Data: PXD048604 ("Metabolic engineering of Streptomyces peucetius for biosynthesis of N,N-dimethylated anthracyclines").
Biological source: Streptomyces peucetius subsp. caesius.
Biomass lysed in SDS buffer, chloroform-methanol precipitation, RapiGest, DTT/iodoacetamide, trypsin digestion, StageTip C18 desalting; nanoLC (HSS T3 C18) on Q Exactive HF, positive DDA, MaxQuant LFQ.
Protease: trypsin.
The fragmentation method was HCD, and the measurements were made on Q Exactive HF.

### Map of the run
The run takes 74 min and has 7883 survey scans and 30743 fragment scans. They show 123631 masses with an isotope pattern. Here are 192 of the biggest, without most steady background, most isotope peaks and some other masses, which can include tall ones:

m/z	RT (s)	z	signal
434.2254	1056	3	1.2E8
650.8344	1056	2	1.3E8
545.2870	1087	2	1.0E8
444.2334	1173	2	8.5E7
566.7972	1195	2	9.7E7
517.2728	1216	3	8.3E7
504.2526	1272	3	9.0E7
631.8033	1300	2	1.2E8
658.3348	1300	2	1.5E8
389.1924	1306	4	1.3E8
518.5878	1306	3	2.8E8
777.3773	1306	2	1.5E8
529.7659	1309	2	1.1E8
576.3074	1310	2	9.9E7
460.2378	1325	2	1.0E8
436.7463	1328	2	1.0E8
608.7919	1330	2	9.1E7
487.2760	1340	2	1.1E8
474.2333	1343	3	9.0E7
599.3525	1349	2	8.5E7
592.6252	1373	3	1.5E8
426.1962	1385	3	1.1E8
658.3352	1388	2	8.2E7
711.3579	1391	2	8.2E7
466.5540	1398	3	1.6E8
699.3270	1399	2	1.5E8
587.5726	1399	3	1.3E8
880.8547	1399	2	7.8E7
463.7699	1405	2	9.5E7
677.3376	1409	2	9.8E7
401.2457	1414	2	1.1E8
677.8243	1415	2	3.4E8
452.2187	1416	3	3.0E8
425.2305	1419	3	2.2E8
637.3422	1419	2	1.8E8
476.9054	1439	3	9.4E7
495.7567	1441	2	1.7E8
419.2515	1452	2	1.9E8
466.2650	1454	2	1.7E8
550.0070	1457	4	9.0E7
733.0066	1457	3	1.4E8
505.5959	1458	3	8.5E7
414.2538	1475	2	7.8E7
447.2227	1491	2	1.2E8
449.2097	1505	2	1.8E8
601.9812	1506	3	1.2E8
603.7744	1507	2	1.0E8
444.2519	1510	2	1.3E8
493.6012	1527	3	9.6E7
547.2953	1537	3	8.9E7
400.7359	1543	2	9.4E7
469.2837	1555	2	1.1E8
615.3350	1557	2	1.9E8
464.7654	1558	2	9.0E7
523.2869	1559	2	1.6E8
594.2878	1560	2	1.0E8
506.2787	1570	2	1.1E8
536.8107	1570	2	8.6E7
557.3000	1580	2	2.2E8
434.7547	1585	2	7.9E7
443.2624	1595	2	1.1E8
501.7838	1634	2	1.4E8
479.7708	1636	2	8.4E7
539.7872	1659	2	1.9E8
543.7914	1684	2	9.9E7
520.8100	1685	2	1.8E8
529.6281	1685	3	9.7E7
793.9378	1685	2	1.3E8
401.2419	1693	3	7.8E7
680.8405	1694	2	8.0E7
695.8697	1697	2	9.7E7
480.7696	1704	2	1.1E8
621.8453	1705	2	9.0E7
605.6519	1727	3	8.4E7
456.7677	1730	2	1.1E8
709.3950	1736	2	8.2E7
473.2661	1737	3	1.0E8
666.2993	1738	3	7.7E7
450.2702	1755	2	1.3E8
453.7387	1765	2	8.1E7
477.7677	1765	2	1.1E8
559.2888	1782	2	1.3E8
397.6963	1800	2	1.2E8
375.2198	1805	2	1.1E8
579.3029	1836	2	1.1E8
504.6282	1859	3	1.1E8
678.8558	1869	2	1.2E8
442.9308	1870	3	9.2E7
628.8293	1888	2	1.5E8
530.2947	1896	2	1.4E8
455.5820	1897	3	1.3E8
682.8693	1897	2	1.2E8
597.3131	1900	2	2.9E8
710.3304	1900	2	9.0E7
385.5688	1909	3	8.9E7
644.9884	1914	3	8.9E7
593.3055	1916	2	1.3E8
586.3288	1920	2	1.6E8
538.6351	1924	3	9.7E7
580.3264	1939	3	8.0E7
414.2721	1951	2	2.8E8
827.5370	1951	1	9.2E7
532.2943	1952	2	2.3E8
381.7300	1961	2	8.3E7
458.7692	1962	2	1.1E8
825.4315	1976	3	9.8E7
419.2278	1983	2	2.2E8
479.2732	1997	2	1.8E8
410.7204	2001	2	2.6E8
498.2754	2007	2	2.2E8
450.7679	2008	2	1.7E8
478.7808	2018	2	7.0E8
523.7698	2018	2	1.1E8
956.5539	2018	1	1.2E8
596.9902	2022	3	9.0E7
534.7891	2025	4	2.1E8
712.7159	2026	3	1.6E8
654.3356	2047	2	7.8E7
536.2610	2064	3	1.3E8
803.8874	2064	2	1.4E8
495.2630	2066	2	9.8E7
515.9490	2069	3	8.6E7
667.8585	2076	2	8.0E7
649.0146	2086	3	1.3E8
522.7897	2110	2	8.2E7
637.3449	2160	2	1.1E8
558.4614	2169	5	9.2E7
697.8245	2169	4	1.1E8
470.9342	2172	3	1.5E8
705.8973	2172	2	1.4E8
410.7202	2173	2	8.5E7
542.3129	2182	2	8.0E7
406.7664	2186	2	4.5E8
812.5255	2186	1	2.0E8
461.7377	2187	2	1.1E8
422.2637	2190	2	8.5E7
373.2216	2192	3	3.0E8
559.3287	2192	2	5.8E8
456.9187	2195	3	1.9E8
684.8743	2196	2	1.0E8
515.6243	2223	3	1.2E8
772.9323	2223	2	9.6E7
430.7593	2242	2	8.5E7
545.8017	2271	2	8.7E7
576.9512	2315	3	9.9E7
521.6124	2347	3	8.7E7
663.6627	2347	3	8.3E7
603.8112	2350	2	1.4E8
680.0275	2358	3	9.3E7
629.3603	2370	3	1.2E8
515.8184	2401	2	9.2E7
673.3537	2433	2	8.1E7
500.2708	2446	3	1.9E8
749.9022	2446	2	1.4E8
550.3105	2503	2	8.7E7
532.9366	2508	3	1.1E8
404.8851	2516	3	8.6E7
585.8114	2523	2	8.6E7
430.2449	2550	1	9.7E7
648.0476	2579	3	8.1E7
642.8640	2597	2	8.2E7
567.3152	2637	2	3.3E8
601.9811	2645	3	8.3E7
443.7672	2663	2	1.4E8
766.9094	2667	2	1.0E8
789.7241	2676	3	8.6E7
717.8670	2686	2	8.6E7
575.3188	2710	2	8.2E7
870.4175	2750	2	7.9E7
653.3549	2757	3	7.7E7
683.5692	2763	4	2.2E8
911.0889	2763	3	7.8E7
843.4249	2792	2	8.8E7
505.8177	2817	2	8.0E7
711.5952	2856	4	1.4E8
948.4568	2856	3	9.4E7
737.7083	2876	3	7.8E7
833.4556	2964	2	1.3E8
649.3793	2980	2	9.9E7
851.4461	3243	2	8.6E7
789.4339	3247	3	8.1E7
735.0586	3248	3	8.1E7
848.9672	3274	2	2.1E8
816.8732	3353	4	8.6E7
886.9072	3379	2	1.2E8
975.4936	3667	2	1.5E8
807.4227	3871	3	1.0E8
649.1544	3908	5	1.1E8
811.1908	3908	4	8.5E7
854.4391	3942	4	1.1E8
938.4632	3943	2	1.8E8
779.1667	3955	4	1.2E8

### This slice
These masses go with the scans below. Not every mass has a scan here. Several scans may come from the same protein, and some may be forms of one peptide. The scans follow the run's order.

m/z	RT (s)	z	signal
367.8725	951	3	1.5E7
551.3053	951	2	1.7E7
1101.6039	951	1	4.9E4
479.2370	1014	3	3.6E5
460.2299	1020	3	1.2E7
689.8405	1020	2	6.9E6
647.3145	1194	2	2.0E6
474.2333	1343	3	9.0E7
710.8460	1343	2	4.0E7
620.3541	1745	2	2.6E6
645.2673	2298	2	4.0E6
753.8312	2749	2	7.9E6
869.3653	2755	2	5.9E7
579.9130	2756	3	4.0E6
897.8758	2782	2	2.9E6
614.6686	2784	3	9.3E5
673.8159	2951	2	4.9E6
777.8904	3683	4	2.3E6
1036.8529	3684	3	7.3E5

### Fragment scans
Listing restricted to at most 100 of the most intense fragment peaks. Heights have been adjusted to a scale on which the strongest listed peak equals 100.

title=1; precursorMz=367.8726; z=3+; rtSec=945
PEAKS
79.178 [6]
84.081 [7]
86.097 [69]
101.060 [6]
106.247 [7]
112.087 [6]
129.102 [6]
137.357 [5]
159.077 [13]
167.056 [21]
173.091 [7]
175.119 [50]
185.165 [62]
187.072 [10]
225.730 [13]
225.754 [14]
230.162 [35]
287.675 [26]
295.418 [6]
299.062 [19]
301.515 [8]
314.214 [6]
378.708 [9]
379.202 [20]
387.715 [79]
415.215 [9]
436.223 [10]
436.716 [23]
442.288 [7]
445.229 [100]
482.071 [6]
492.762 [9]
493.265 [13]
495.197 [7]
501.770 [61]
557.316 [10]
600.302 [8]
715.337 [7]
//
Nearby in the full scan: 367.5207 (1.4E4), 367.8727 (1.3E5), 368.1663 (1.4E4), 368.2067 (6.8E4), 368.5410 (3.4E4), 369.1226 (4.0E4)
Peak identities:
84.081 → Imm-K-NH3
86.097 → Imm-L/I
112.087 → Imm-R-NH3
159.077 → internal DA-CO
175.119 → y1
185.165 → a2
187.072 → internal DA
230.162 → y3++
287.675 → y4++
378.708 → y6-H2O++
379.202 → y6-NH3++
387.715 → y6++
436.223 → y7-H2O++
436.716 → y7-NH3++
442.288 → y3-NH3
445.229 → y7++
492.762 → y8-H2O++
501.770 → y8++
557.316 → y4-NH3
Peptide: VLDAEDRKR
Conf.: 0.99

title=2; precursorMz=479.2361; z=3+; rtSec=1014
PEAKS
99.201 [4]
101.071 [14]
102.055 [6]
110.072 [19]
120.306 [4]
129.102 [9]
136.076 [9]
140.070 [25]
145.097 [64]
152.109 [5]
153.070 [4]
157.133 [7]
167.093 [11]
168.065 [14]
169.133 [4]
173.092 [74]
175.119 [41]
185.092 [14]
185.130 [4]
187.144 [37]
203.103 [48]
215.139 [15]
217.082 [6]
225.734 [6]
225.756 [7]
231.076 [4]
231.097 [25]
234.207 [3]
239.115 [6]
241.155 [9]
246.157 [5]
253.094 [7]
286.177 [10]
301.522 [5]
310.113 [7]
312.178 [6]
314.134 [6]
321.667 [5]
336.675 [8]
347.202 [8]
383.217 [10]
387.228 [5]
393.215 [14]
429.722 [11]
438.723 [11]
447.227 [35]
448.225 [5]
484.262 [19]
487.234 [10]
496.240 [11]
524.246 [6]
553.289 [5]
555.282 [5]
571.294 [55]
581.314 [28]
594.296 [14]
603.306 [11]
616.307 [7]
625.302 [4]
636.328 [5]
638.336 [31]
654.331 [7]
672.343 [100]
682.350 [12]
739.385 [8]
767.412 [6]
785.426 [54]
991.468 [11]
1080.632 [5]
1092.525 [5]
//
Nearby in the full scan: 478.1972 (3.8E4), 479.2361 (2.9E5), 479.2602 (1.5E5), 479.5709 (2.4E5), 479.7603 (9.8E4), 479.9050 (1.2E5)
Peak identities:
102.055 → Imm-E
110.072 → Imm-H
175.119 → y1
203.103 → a2
231.097 → b2
246.157 → y2
314.134 → b3-H2O
347.202 → y3
429.722 → y7-H2O++
438.723 → y7++
484.262 → y4
487.234 → y8-H2O++
496.240 → y8++
524.246 → internal TIDH[+57.0215]
581.314 → y5
594.296 → y10-H2O++
603.306 → y10++
682.350 → y6
991.468 → y8
Peptide: TETIDH[+57.0215]TPHTAR
Conf.: 0.70
Other candidates: another sequence or form (confidence 0.30)

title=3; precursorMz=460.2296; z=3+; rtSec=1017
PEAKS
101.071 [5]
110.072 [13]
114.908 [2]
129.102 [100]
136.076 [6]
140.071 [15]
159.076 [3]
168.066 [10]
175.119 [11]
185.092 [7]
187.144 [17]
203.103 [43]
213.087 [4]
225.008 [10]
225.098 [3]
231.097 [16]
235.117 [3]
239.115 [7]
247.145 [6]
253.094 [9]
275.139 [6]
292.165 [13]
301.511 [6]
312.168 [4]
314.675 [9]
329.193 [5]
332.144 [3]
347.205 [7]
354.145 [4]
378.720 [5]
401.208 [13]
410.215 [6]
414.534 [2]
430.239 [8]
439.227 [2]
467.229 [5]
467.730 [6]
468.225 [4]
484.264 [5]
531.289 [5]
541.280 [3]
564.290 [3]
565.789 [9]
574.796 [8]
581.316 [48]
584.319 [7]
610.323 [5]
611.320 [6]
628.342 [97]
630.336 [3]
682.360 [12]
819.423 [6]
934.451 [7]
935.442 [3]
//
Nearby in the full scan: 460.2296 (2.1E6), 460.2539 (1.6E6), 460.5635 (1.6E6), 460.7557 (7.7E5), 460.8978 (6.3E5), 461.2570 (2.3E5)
Peak identities:
110.072 → Imm-H
175.119 → y1
203.103 → a2
213.087 → b2-H2O
231.097 → b2
329.193 → y3-H2O
332.144 → b3
347.205 → y3
401.208 → y7-H2O++
410.215 → y7++
467.229 → internal TIDH
467.730 → y8++
484.264 → y4
564.290 → y5-NH3
565.789 → y10-H2O++
574.796 → y10++
581.316 → y5
682.360 → y6
819.423 → y7
934.451 → y8
Peptide: TETIDHTPHTAR
Conf.: 0.99

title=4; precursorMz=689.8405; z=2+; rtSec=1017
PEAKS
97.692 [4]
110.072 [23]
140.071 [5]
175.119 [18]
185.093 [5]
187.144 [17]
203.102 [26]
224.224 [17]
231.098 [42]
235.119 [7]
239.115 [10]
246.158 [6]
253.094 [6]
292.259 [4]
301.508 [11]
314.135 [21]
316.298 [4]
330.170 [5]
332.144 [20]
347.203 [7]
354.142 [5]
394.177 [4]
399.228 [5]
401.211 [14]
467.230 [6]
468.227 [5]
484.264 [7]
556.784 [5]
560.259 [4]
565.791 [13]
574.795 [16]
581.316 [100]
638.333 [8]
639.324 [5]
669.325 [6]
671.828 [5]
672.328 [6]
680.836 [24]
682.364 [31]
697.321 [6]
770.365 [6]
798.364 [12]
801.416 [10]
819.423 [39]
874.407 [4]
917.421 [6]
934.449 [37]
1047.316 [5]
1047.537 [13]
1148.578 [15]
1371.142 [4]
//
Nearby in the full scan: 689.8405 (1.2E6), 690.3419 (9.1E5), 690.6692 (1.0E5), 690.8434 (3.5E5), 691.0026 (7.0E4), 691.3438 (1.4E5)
The same neutral mass as scan 3, at another charge and at about the same time. The peaks in common include scan 3's y1, y3, y4, y5, y6, y7, y8 and y10++.
Peak identities:
110.072 → Imm-H
175.119 → y1
203.102 → a2
231.098 → b2
235.119 → internal PH
239.115 → internal HT
246.158 → y2
253.094 → internal DH
314.135 → b3-H2O
332.144 → b3
347.203 → y3
354.142 → internal DHT
401.211 → y7-H2O++
467.230 → y4-NH3
484.264 → y4
560.259 → b5
565.791 → y10-H2O++
574.795 → y10++
581.316 → y5
639.324 → y11++
669.325 → a6
680.836 → precursor-H2O++
682.364 → y6
697.321 → b6
770.365 → a7
798.364 → b7
801.416 → y7-H2O
819.423 → y7
917.421 → y8-NH3
934.449 → y8
1047.537 → y9
1148.578 → y10
Peptide: TETIDHTPHTAR
Conf.: 0.99

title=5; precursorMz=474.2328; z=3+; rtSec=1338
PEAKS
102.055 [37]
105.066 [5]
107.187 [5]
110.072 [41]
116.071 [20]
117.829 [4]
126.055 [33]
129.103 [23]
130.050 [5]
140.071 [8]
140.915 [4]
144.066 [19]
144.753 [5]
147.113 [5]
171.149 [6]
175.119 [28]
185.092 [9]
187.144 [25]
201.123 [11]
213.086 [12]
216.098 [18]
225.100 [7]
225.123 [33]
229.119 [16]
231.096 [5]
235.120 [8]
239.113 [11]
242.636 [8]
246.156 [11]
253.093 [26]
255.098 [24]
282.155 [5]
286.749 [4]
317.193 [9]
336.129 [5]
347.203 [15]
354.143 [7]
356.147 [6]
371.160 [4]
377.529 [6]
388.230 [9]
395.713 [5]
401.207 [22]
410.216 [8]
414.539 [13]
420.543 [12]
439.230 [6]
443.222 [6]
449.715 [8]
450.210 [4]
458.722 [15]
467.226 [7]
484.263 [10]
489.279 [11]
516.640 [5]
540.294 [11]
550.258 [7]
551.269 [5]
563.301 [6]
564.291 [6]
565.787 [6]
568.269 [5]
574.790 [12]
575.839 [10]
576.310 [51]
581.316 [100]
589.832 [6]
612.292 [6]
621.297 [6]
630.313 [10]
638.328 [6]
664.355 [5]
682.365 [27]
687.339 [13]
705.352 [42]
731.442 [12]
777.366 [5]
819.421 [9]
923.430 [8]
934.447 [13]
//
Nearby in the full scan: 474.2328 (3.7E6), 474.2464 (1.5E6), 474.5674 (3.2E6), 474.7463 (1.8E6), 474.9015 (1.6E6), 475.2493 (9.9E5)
Against scan 3, this peptide measures about 42.01 Da heavier. The peaks in common include scan 3's y3, y4, y5, y6, y7, y7++, y8 and y10++.
Peak identities:
102.055 → Imm-E
110.072 → Imm-H
116.071 → a1
144.066 → b1
175.119 → y1
201.123 → internal ID-CO
213.086 → internal ET-H2O
225.100 → internal DH-CO
229.119 → internal ID
231.096 → internal ET
235.120 → internal PH
239.113 → internal HT
242.636 → y4++
246.156 → y2
253.093 → internal DH
255.098 → b2-H2O
282.155 → y5-H2O++
336.129 → internal DHT-H2O
347.203 → y3
354.143 → internal DHT
356.147 → b3-H2O
401.207 → y7-H2O++
410.216 → y7++
458.722 → y8-H2O++
467.226 → internal TIDH
484.263 → y4
563.301 → y5-H2O
564.291 → y5-NH3
565.787 → y10-H2O++
574.790 → y10++
581.316 → y5
630.313 → y11-H2O++
664.355 → y6-H2O
682.365 → y6
819.421 → y7
934.447 → y8
Peptide: [+42.0106]-TETIDHTPHTAR
Conf.: 0.99

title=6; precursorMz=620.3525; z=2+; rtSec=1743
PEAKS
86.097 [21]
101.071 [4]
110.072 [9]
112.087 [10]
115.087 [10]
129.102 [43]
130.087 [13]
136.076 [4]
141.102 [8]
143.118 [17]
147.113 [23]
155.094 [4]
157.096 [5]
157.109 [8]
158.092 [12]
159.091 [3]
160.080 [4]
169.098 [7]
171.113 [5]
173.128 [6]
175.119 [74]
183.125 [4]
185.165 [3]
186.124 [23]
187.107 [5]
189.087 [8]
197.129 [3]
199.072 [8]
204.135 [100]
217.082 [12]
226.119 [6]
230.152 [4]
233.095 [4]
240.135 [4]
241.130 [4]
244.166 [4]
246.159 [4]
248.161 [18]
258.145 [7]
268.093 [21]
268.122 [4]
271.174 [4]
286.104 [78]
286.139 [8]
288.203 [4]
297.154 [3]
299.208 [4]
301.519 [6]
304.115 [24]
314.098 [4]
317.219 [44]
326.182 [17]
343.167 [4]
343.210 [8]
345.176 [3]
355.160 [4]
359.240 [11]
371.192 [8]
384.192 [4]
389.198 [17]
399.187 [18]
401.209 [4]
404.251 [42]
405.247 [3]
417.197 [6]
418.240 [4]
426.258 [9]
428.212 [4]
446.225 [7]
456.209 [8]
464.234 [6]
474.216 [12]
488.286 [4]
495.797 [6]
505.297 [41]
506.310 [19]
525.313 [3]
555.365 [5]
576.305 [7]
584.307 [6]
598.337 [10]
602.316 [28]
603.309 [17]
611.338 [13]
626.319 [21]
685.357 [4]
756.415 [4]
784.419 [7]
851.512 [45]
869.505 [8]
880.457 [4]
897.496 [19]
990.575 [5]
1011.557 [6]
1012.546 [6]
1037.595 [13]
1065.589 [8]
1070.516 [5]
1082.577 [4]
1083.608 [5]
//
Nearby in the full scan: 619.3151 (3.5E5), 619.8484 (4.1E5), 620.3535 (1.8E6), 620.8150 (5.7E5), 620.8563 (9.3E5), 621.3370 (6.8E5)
Peak identities:
86.097 → Imm-L/I
112.087 → Imm-R-NH3
157.109 → y1-H2O
158.092 → y1-NH3
175.119 → y1
246.159 → y2
286.139 → b5-NH3++
326.182 → y3-NH3
343.210 → y3
611.338 → precursor-H2O++
869.505 → a8
880.457 → b8-NH3
897.496 → b8
1012.546 → y9
1037.595 → a10
1065.589 → b10
1083.608 → y10
Peptide: RALC[+57.0215]SVLPPAR
Conf.: 0.25
Other candidates: WVRENVPALR (confidence 0.15); another sequence or form (confidence 0.60)

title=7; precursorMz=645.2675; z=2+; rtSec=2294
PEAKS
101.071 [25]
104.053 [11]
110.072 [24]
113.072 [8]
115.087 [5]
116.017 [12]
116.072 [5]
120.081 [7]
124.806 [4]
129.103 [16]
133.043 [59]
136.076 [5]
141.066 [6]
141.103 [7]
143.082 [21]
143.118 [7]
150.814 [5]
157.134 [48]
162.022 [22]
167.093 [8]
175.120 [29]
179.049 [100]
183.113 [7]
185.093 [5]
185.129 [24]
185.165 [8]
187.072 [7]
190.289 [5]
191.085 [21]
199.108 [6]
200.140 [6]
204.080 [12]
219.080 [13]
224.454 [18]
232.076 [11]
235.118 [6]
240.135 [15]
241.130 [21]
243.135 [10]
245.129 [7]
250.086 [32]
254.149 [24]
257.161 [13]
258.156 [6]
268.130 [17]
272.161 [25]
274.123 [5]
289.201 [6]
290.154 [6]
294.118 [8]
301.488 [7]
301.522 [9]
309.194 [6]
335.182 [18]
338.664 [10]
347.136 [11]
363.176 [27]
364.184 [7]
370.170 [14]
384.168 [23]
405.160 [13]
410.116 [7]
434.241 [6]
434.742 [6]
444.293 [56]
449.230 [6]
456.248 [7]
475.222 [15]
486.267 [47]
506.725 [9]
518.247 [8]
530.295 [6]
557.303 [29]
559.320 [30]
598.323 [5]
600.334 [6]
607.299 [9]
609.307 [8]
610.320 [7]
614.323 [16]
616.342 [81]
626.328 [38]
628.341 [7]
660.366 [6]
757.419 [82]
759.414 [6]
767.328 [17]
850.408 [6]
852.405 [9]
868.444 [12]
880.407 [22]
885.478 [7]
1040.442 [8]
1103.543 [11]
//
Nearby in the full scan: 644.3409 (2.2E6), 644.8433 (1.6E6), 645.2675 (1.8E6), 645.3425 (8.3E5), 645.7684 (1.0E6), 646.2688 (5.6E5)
Peak identities:
110.072 → Imm-H
120.081 → Imm-F
133.043 → Imm-C(cam)
141.103 → a2
179.049 → y1
232.076 → y2-H2O
250.086 → y2
335.182 → a4
363.176 → b4
384.168 → b7++
410.116 → y3
607.299 → b6
767.328 → b7
880.407 → b8
1040.442 → b9
Peptide: PAGHPFC[+57.0215]LC[+57.0215]AC[+57.0215]
Conf.: 0.99

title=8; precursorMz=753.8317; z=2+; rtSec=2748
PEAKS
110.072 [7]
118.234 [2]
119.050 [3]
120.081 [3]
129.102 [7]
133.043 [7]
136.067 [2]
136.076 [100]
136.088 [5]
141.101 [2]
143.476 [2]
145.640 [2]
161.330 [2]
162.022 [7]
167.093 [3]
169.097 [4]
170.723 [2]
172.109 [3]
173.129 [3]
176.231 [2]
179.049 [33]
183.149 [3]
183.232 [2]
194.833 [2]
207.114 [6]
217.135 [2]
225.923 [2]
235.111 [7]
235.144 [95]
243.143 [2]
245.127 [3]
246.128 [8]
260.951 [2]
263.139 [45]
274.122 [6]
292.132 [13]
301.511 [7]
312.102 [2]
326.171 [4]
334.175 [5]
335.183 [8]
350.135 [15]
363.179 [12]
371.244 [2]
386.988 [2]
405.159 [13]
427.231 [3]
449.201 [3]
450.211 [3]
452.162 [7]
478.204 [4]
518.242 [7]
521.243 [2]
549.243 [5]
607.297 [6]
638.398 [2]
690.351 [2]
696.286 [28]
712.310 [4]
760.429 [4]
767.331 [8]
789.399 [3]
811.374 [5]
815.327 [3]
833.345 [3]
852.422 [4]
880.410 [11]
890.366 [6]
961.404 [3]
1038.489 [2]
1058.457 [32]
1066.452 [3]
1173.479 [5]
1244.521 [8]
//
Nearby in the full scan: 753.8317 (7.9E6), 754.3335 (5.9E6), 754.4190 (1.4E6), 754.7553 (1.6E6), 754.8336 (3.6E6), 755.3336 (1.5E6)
Peak identities:
110.072 → Imm-H
120.081 → Imm-F
133.043 → Imm-C(cam)
136.076 → Imm-Y
141.101 → internal PA-CO
169.097 → internal PA
179.049 → y1
235.144 → a2
245.127 → b2-H2O
263.139 → b2
274.122 → y2-H2O
292.132 → y2
334.175 → b3
350.135 → internal YAD
363.179 → internal PAGH
405.159 → internal PFC[+57.0215]
449.201 → b4
452.162 → y3
518.242 → internal PFC[+57.0215]L
607.297 → internal PAGHPF
696.286 → y5
811.374 → b8
833.345 → y6
890.366 → y7
961.404 → y8
1058.457 → y9
1173.479 → y10
1244.521 → y11
Peptide: VYADPAGHPFC[+57.0215]LC[+57.0215]
Conf.: 0.99

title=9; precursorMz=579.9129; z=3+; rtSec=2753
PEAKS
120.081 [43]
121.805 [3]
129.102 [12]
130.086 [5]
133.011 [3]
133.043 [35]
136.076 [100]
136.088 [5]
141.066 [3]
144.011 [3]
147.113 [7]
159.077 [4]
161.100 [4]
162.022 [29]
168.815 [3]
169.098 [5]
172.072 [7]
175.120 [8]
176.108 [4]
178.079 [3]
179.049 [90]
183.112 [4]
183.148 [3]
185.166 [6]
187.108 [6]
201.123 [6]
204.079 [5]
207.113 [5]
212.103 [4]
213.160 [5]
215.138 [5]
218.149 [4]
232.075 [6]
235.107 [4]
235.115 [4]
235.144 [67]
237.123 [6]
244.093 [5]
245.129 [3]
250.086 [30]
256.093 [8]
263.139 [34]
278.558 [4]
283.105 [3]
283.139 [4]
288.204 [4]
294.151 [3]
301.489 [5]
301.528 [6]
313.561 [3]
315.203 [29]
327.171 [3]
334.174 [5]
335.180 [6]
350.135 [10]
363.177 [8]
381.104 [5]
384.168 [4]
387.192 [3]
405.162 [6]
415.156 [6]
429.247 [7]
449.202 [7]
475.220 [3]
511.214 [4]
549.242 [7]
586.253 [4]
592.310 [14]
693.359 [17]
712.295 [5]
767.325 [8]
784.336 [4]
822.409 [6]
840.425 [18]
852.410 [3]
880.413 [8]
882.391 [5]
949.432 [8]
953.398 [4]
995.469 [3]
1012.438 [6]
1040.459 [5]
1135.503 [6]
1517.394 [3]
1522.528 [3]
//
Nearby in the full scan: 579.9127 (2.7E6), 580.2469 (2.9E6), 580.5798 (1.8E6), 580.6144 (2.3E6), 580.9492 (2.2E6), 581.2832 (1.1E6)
Relative to scan 8, this peptide measures about 231.07 Da heavier. The peaks in common include scan 8's b2, b3, b4 and y1.
Peak identities:
120.081 → Imm-F
133.043 → Imm-C(cam)
136.076 → Imm-Y
169.098 → internal PA
179.049 → y1
207.113 → internal YA-CO
232.075 → y2-H2O
235.107 → internal YA
235.144 → a2
245.129 → b2-H2O
250.086 → y2
263.139 → b2
334.174 → b3
350.135 → internal YAD
363.177 → internal PAGH
405.162 → internal PFC[+57.0215]
449.202 → b4
Peptide: VYADPAGHPFC[+57.0215]LC[+57.0215]AC[+57.0215]
Conf.: 0.90
Further peaks fit a co-eluting peptide: GNQDLGTDVFTYNPAK/3 at m/z 580.61, with y1 147.113, b2 172.072, y2 218.149, y3 315.203, b4 415.156, y4 429.247, y5 592.310, y6 693.359, y7 840.425

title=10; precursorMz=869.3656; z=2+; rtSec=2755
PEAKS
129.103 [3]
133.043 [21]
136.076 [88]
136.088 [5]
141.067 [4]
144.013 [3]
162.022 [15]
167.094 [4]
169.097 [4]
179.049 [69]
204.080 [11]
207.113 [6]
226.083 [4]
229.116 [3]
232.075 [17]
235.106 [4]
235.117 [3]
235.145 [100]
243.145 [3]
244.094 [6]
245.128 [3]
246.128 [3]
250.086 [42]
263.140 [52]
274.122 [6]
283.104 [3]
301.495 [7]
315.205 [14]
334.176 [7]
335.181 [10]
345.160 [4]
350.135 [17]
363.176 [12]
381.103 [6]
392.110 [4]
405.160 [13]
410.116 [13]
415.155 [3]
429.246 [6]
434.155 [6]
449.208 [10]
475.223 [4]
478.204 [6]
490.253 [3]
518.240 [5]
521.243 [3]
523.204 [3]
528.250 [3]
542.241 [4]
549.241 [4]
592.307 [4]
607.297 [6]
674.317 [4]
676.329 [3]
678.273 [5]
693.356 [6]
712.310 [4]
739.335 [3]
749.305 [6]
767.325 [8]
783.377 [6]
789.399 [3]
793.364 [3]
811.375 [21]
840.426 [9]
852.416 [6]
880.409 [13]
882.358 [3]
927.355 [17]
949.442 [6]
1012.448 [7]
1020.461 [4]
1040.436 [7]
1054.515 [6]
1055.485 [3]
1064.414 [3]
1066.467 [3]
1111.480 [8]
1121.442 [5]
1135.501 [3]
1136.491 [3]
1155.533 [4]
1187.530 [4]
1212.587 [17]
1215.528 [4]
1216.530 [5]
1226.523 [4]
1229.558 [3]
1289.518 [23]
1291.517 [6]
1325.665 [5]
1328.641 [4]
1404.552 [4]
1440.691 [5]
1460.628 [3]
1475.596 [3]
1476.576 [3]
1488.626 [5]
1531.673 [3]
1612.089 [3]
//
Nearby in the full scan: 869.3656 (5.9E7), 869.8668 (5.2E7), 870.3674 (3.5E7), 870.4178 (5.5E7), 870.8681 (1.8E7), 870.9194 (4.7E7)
Same neutral mass as scan 9, in a different charge state and at about the same time. Recurring here: scan 9's b2, b3, b4, y1 and y2.
Peak identities:
133.043 → Imm-C(cam)
136.076 → Imm-Y
169.097 → internal PA
179.049 → y1
207.113 → internal YA-CO
232.075 → y2-H2O
235.106 → internal YA
235.117 → internal HP
235.145 → a2
245.128 → b2-H2O
246.128 → internal C[+57.0215]L-CO
250.086 → y2
263.140 → b2
274.122 → internal C[+57.0215]L
334.176 → b3
345.160 → internal LC[+57.0215]A
350.135 → internal YAD
363.176 → internal PAGH
392.110 → y3-H2O
405.160 → internal PFC[+57.0215]
410.116 → y3
434.155 → internal C[+57.0215]LC[+57.0215]
449.208 → b4
518.240 → internal PFC[+57.0215]L
523.204 → y4
528.250 → b10++
607.297 → internal PAGHPF
674.317 → b7
678.273 → internal PFC[+57.0215]LC[+57.0215]
783.377 → a8
793.364 → b8-H2O
811.375 → b8
927.355 → y7
1064.414 → y8
1121.442 → y9
1187.530 → a11
1215.528 → b11
1216.530 → b11 M+1
1289.518 → y11
1404.552 → y12
1475.596 → y13
Peptide: VYADPAGHPFC[+57.0215]LC[+57.0215]AC[+57.0215]
Conf.: 0.99

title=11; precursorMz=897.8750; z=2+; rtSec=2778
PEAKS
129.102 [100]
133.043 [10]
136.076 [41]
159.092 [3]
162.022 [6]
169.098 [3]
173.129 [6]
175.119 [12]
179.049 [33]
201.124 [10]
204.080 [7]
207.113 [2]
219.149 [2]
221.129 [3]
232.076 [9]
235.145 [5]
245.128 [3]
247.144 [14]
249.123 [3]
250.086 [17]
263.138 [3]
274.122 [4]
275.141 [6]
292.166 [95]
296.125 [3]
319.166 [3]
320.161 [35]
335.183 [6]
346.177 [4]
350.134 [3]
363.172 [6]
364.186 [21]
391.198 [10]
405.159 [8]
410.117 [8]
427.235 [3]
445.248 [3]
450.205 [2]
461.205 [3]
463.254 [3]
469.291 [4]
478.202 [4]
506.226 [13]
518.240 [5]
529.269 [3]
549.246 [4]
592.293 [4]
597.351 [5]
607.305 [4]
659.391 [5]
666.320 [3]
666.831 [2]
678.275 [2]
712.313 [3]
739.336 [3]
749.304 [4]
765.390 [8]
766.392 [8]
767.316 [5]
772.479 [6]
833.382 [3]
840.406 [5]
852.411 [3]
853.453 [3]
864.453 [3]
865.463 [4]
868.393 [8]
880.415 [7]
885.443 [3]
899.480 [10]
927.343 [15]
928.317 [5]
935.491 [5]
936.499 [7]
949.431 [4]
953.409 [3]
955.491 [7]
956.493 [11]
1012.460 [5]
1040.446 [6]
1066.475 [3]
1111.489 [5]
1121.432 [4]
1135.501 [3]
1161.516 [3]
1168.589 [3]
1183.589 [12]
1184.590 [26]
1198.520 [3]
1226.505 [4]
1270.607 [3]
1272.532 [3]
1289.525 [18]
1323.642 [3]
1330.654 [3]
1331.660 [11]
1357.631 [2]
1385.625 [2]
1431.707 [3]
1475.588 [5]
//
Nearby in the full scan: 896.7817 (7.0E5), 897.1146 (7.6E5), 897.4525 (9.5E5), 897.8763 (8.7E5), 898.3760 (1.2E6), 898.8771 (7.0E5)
Compared with scan 9, the neutral mass is about 57.02 Da heavier. Recurring here: scan 9's y1 and y2. Shifted by that mass: scan 9's b2 to 320.161, b3 to 391.198, b4 to 506.226.
Peak identities:
129.102 → a1
133.043 → Imm-C(cam)
136.076 → Imm-Y
169.098 → internal PA
179.049 → y1
232.076 → y2-H2O
245.128 → internal PF
250.086 → y2
274.122 → internal C[+57.0215]L
292.166 → a2
320.161 → b2
350.134 → internal YAD
391.198 → b3
405.159 → internal PFC[+57.0215]
410.117 → y3
506.226 → b4
518.240 → internal PFC[+57.0215]L
678.275 → internal PFC[+57.0215]LC[+57.0215]
840.406 → a8
868.393 → b8
1121.432 → y9
1289.525 → y11
1357.631 → a12
1385.625 → b12
1475.588 → y13
Peptide: [+57.0215]-VYADPAGHPFC[+57.0215]LC[+57.0215]AC[+57.0215]
Conf.: 0.75
Other candidates: another sequence or form (confidence 0.25)

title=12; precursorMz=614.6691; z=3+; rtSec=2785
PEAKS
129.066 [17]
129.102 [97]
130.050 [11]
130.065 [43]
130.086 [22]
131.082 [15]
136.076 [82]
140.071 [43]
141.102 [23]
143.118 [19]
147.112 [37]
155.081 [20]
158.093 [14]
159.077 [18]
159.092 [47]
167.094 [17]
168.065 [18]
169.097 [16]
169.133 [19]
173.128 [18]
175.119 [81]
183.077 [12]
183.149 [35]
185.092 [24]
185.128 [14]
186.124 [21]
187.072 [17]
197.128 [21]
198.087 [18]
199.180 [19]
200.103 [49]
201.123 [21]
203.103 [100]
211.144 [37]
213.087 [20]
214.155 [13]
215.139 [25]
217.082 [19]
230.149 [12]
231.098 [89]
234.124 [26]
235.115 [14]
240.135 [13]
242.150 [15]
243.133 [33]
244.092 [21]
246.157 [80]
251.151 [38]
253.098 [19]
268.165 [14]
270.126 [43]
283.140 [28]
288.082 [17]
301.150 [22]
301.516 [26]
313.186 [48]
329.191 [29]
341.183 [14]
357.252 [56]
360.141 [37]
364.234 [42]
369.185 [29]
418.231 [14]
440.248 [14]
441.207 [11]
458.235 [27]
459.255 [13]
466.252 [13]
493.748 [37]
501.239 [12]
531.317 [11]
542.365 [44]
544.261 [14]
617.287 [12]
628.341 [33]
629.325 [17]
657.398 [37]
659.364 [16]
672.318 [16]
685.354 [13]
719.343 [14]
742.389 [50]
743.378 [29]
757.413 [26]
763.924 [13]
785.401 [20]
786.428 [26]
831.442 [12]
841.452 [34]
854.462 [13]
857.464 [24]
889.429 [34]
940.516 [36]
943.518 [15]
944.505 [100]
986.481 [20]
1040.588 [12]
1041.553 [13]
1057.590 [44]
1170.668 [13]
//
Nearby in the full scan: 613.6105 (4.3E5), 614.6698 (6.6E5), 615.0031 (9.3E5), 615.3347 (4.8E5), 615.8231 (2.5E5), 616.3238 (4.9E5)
Peak identities:
129.102 → y1-H2O
130.086 → y1-NH3
147.112 → y1
203.103 → a2
213.087 → b2-H2O
231.098 → b2
301.150 → internal N[+0.9840]GK
313.186 → internal LAQ
357.252 → y3
360.141 → b3
542.365 → y5
544.261 → b5
657.398 → y6
672.318 → b6
743.378 → b14++
757.413 → a7
785.401 → b7
786.428 → y7
857.464 → y8
944.505 → y9
1057.590 → y10
1170.668 → y11
Peptide: TEELAQLISAEN[+0.9840]GKPIK
Conf.: 0.65
Other candidates: TEEIAQLISAEN[+0.9840]GKPIK (confidence 0.35)

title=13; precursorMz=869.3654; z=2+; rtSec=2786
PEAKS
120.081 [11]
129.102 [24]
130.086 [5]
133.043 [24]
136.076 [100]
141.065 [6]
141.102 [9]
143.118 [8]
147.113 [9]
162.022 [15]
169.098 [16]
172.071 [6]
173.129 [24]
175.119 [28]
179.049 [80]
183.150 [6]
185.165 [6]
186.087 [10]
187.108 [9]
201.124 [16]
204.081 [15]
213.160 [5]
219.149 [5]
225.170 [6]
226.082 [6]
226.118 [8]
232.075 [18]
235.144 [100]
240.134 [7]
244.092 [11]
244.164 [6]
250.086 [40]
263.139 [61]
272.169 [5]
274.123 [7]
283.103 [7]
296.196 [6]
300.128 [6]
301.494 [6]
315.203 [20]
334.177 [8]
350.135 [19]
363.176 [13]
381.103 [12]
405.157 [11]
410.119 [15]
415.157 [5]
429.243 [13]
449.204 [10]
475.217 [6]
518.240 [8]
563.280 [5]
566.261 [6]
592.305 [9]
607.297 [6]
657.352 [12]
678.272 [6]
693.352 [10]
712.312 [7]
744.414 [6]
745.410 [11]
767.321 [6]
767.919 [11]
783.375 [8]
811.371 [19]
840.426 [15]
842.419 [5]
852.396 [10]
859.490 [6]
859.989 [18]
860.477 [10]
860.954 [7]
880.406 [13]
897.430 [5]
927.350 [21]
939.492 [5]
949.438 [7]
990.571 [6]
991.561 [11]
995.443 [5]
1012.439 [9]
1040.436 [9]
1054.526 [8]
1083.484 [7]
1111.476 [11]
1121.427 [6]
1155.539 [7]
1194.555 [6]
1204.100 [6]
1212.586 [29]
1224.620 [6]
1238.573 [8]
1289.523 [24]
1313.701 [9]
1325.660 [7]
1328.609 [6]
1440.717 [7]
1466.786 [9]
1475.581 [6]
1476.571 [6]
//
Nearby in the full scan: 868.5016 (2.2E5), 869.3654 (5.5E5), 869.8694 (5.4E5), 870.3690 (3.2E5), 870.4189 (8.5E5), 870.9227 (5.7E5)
The same precursor as scan 10. Shared peaks include scan 10's b8, y1, y2, y3, y7, y9, y11 and y13.
Peak identities:
120.081 → Imm-F
133.043 → Imm-C(cam)
136.076 → Imm-Y
179.049 → y1
226.118 → internal PAG
232.075 → y2-H2O
235.144 → a2
250.086 → y2
263.139 → b2
334.177 → b3
350.135 → internal YAD
363.176 → internal PAGH
405.157 → internal PFC[+57.0215]
410.119 → y3
449.204 → b4
518.240 → internal PFC[+57.0215]L
607.297 → internal PAGHPF
678.272 → internal PFC[+57.0215]LC[+57.0215]
783.375 → a8
811.371 → b8
927.350 → y7
1121.427 → y9
1289.523 → y11
1328.609 → b12
1475.581 → y13
Peptide: VYADPAGHPFC[+57.0215]LC[+57.0215]AC[+57.0215]
Conf.: 0.99

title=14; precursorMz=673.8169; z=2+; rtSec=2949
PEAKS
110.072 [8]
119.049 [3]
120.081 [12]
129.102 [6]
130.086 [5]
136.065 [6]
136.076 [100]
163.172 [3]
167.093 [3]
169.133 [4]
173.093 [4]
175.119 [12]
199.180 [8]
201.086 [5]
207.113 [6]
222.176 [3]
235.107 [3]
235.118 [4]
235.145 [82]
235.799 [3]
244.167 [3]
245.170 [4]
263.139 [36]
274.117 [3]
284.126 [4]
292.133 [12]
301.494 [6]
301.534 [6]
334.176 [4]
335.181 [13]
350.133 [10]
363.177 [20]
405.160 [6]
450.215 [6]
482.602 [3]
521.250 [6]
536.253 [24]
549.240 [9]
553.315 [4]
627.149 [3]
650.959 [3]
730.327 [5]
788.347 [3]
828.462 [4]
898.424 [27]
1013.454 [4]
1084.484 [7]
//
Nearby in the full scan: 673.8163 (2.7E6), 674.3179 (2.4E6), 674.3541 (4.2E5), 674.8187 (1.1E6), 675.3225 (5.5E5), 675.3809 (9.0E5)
Compared with scan 8, the neutral mass is about 160.03 Da lighter. The peaks in common include that scan's b2 and b3. Moved by the same mass: that scan's y3 to 292.133 (y2 here), y5 to 536.253 (y4 here), y7 to 730.327 (y6 here), y9 to 898.424 (y8 here), y10 to 1013.454 (y9 here).
Peak identities:
110.072 → Imm-H
120.081 → Imm-F
136.076 → Imm-Y
207.113 → internal YA-CO
235.107 → internal YA
235.118 → internal HP
235.145 → a2
263.139 → b2
284.126 → internal ADP
292.133 → y2
334.176 → b3
350.133 → internal YAD
363.177 → internal PAGH
405.160 → internal PFC[+57.0215]
536.253 → y4
730.327 → y6
898.424 → y8
1013.454 → y9
1084.484 → y10
Peptide: VYADPAGHPFC[+57.0215]L
Conf.: 0.99

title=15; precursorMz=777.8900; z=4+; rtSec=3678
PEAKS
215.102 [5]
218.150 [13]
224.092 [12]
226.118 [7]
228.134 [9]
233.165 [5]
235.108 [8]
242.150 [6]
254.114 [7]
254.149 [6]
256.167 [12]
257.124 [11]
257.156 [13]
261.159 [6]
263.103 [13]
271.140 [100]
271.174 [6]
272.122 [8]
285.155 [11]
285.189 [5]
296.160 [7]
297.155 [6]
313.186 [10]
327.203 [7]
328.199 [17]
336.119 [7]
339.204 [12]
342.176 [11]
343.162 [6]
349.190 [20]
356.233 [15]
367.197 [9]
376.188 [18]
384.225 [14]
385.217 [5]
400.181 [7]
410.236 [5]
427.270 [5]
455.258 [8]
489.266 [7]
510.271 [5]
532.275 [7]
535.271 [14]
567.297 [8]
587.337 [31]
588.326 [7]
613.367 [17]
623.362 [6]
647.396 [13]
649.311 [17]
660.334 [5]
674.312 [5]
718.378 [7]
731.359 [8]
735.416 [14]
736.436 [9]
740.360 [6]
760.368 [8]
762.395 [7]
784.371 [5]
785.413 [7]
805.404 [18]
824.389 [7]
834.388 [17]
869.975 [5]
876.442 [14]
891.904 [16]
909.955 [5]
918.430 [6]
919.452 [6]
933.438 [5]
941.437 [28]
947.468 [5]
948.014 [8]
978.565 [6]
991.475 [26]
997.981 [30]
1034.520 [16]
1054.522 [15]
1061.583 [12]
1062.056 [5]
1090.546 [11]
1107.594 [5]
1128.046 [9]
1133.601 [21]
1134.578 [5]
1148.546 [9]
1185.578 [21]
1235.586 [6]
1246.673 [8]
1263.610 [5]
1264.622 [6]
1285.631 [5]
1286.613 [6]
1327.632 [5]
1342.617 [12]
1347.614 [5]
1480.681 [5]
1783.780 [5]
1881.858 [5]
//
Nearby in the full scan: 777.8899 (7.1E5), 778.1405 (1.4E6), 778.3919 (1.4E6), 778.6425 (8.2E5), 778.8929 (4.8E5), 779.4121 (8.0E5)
Peak identities:
218.150 → y2
228.134 → internal AGV
242.150 → internal LAG
254.114 → b3-NH3
256.167 → internal ALA
257.124 → internal AGAG
271.140 → b3
272.122 → internal GVD
285.155 → internal GAGV
313.186 → internal QAL
343.162 → internal AGVD
349.190 → y3
367.197 → b4-NH3
376.188 → internal DFL
384.225 → b4
427.270 → a5
455.258 → b5
535.271 → y4
649.311 → y5
740.360 → y13++
762.395 → y6
834.388 → y15++
891.904 → y16++
941.437 → y17++
947.468 → y8
997.981 → y18++
1034.520 → y9
1054.522 → y19++
1128.046 → y20++
1148.546 → y10
1185.578 → y21++
1263.610 → y23++
1285.631 → y11
1327.632 → y25++
1342.617 → y12
1881.858 → y17
Peptide: AQALAGAGVDFLIVDTSHGHNSNALNWMAK
Conf.: 0.98

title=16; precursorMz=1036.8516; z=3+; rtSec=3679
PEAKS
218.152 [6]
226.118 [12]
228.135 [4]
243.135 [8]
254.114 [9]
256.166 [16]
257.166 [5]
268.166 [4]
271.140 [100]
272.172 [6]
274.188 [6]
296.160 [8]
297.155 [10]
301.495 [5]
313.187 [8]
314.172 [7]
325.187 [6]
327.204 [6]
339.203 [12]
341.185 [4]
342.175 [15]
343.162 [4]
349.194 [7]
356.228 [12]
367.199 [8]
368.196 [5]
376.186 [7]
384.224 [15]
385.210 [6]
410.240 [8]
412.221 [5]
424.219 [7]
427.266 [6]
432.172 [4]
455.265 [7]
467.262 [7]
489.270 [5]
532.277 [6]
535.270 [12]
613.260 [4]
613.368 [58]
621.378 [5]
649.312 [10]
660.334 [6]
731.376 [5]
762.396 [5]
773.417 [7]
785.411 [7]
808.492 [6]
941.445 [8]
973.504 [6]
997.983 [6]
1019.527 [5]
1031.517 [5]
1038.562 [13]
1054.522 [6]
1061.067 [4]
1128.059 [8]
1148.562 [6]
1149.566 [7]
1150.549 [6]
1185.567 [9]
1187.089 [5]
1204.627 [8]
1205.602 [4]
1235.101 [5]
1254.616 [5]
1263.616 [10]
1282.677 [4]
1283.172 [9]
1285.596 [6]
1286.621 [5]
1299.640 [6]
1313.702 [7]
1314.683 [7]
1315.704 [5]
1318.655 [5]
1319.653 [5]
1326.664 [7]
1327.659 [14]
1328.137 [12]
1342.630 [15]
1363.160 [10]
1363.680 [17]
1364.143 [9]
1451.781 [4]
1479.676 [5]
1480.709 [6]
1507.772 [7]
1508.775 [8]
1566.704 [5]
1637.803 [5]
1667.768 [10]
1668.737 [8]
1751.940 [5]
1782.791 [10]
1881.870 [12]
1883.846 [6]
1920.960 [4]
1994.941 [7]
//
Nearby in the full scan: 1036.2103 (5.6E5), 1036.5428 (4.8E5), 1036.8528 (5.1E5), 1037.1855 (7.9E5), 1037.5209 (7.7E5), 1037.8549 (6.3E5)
Same neutral mass as scan 15, in a different charge state and at about the same time. Recurring here: scan 15's y17, y17++, y18++, y19++, y20++, y21++, y23++ and y25++.
Peak identities:
218.152 → y2
228.135 → internal AGV
254.114 → b3-NH3
271.140 → b3
313.187 → internal QAL
343.162 → internal AGVD
349.194 → y3
356.228 → a4
367.199 → b4-NH3
376.186 → internal DFL
384.224 → b4
427.266 → a5
432.172 → internal NWM
455.265 → b5
489.270 → internal DFLI
535.270 → y4
649.312 → y5
762.396 → y6
941.445 → y17++
997.983 → y18++
1054.522 → y19++
1128.059 → y20++
1148.562 → y10
1149.566 → y10 M+1
1185.567 → y21++
1235.101 → y22++
1254.616 → y23-H2O++
1263.616 → y23++
1285.596 → y11
1318.655 → y25-H2O++
1327.659 → y25++
1342.630 → y12
1363.160 → y26++
1479.676 → y13
1566.704 → y14
1667.768 → y15
1782.791 → y16
1881.870 → y17
1994.941 → y18
Peptide: AQALAGAGVDFLIVDTSHGHNSNALNWMAK
Conf.: 0.99
Further peaks fit a co-eluting peptide: AALEASGVSAESIGLLEGHGTGTLVGDPIEVR/3 at m/z 1035.88, with b3 256.166, y2 274.188, b4 385.210, y5 613.368, y7 785.411, y13 1313.702

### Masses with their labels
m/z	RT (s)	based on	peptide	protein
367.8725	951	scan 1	VLDAEDRKR	VOC family protein (A0ABY6I6L4)
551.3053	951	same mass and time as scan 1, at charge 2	VLDAEDRKR	VOC family protein (A0ABY6I6L4)
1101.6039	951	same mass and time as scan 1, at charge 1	VLDAEDRKR	VOC family protein (A0ABY6I6L4)
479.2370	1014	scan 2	TETIDH[+57.0215]TPHTAR (uncertain)	-
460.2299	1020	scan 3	TETIDHTPHTAR	-
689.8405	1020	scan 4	TETIDHTPHTAR	-
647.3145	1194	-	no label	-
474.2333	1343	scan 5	[+42.0106]-TETIDHTPHTAR	-
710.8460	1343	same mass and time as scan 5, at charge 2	[+42.0106]-TETIDHTPHTAR	-
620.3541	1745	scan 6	RALC[+57.0215]SVLPPAR (only a guess)	-
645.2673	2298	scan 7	PAGHPFC[+57.0215]LC[+57.0215]AC[+57.0215]	VOC family protein (A0ABY6I6L4)
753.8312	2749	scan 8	VYADPAGHPFC[+57.0215]LC[+57.0215]	VOC family protein (A0ABY6I6L4)
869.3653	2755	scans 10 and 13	VYADPAGHPFC[+57.0215]LC[+57.0215]AC[+57.0215]	VOC family protein (A0ABY6I6L4)
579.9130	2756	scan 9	VYADPAGHPFC[+57.0215]LC[+57.0215]AC[+57.0215]	VOC family protein (A0ABY6I6L4)
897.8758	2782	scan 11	[+57.0215]-VYADPAGHPFC[+57.0215]LC[+57.0215]AC[+57.0215] (uncertain)	VOC family protein (A0ABY6I6L4), if the peptide is right
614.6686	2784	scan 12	TEELAQLISAEN[+0.9840]GKPIK (I or L uncertain)	-
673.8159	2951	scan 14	VYADPAGHPFC[+57.0215]L	VOC family protein (A0ABY6I6L4)
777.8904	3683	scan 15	AQALAGAGVDFLIVDTSHGHNSNALNWMAK	-
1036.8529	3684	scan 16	AQALAGAGVDFLIVDTSHGHNSNALNWMAK	-

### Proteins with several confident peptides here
- Scans 1, 7, 8, 9, 10, 13 and 14: 5 peptides of VOC family protein (OGH68_13965, A0ABY6I6L4). These scans cover residues 97-105 and 109-123 of its 123 residues. Scan 11 may belong here too.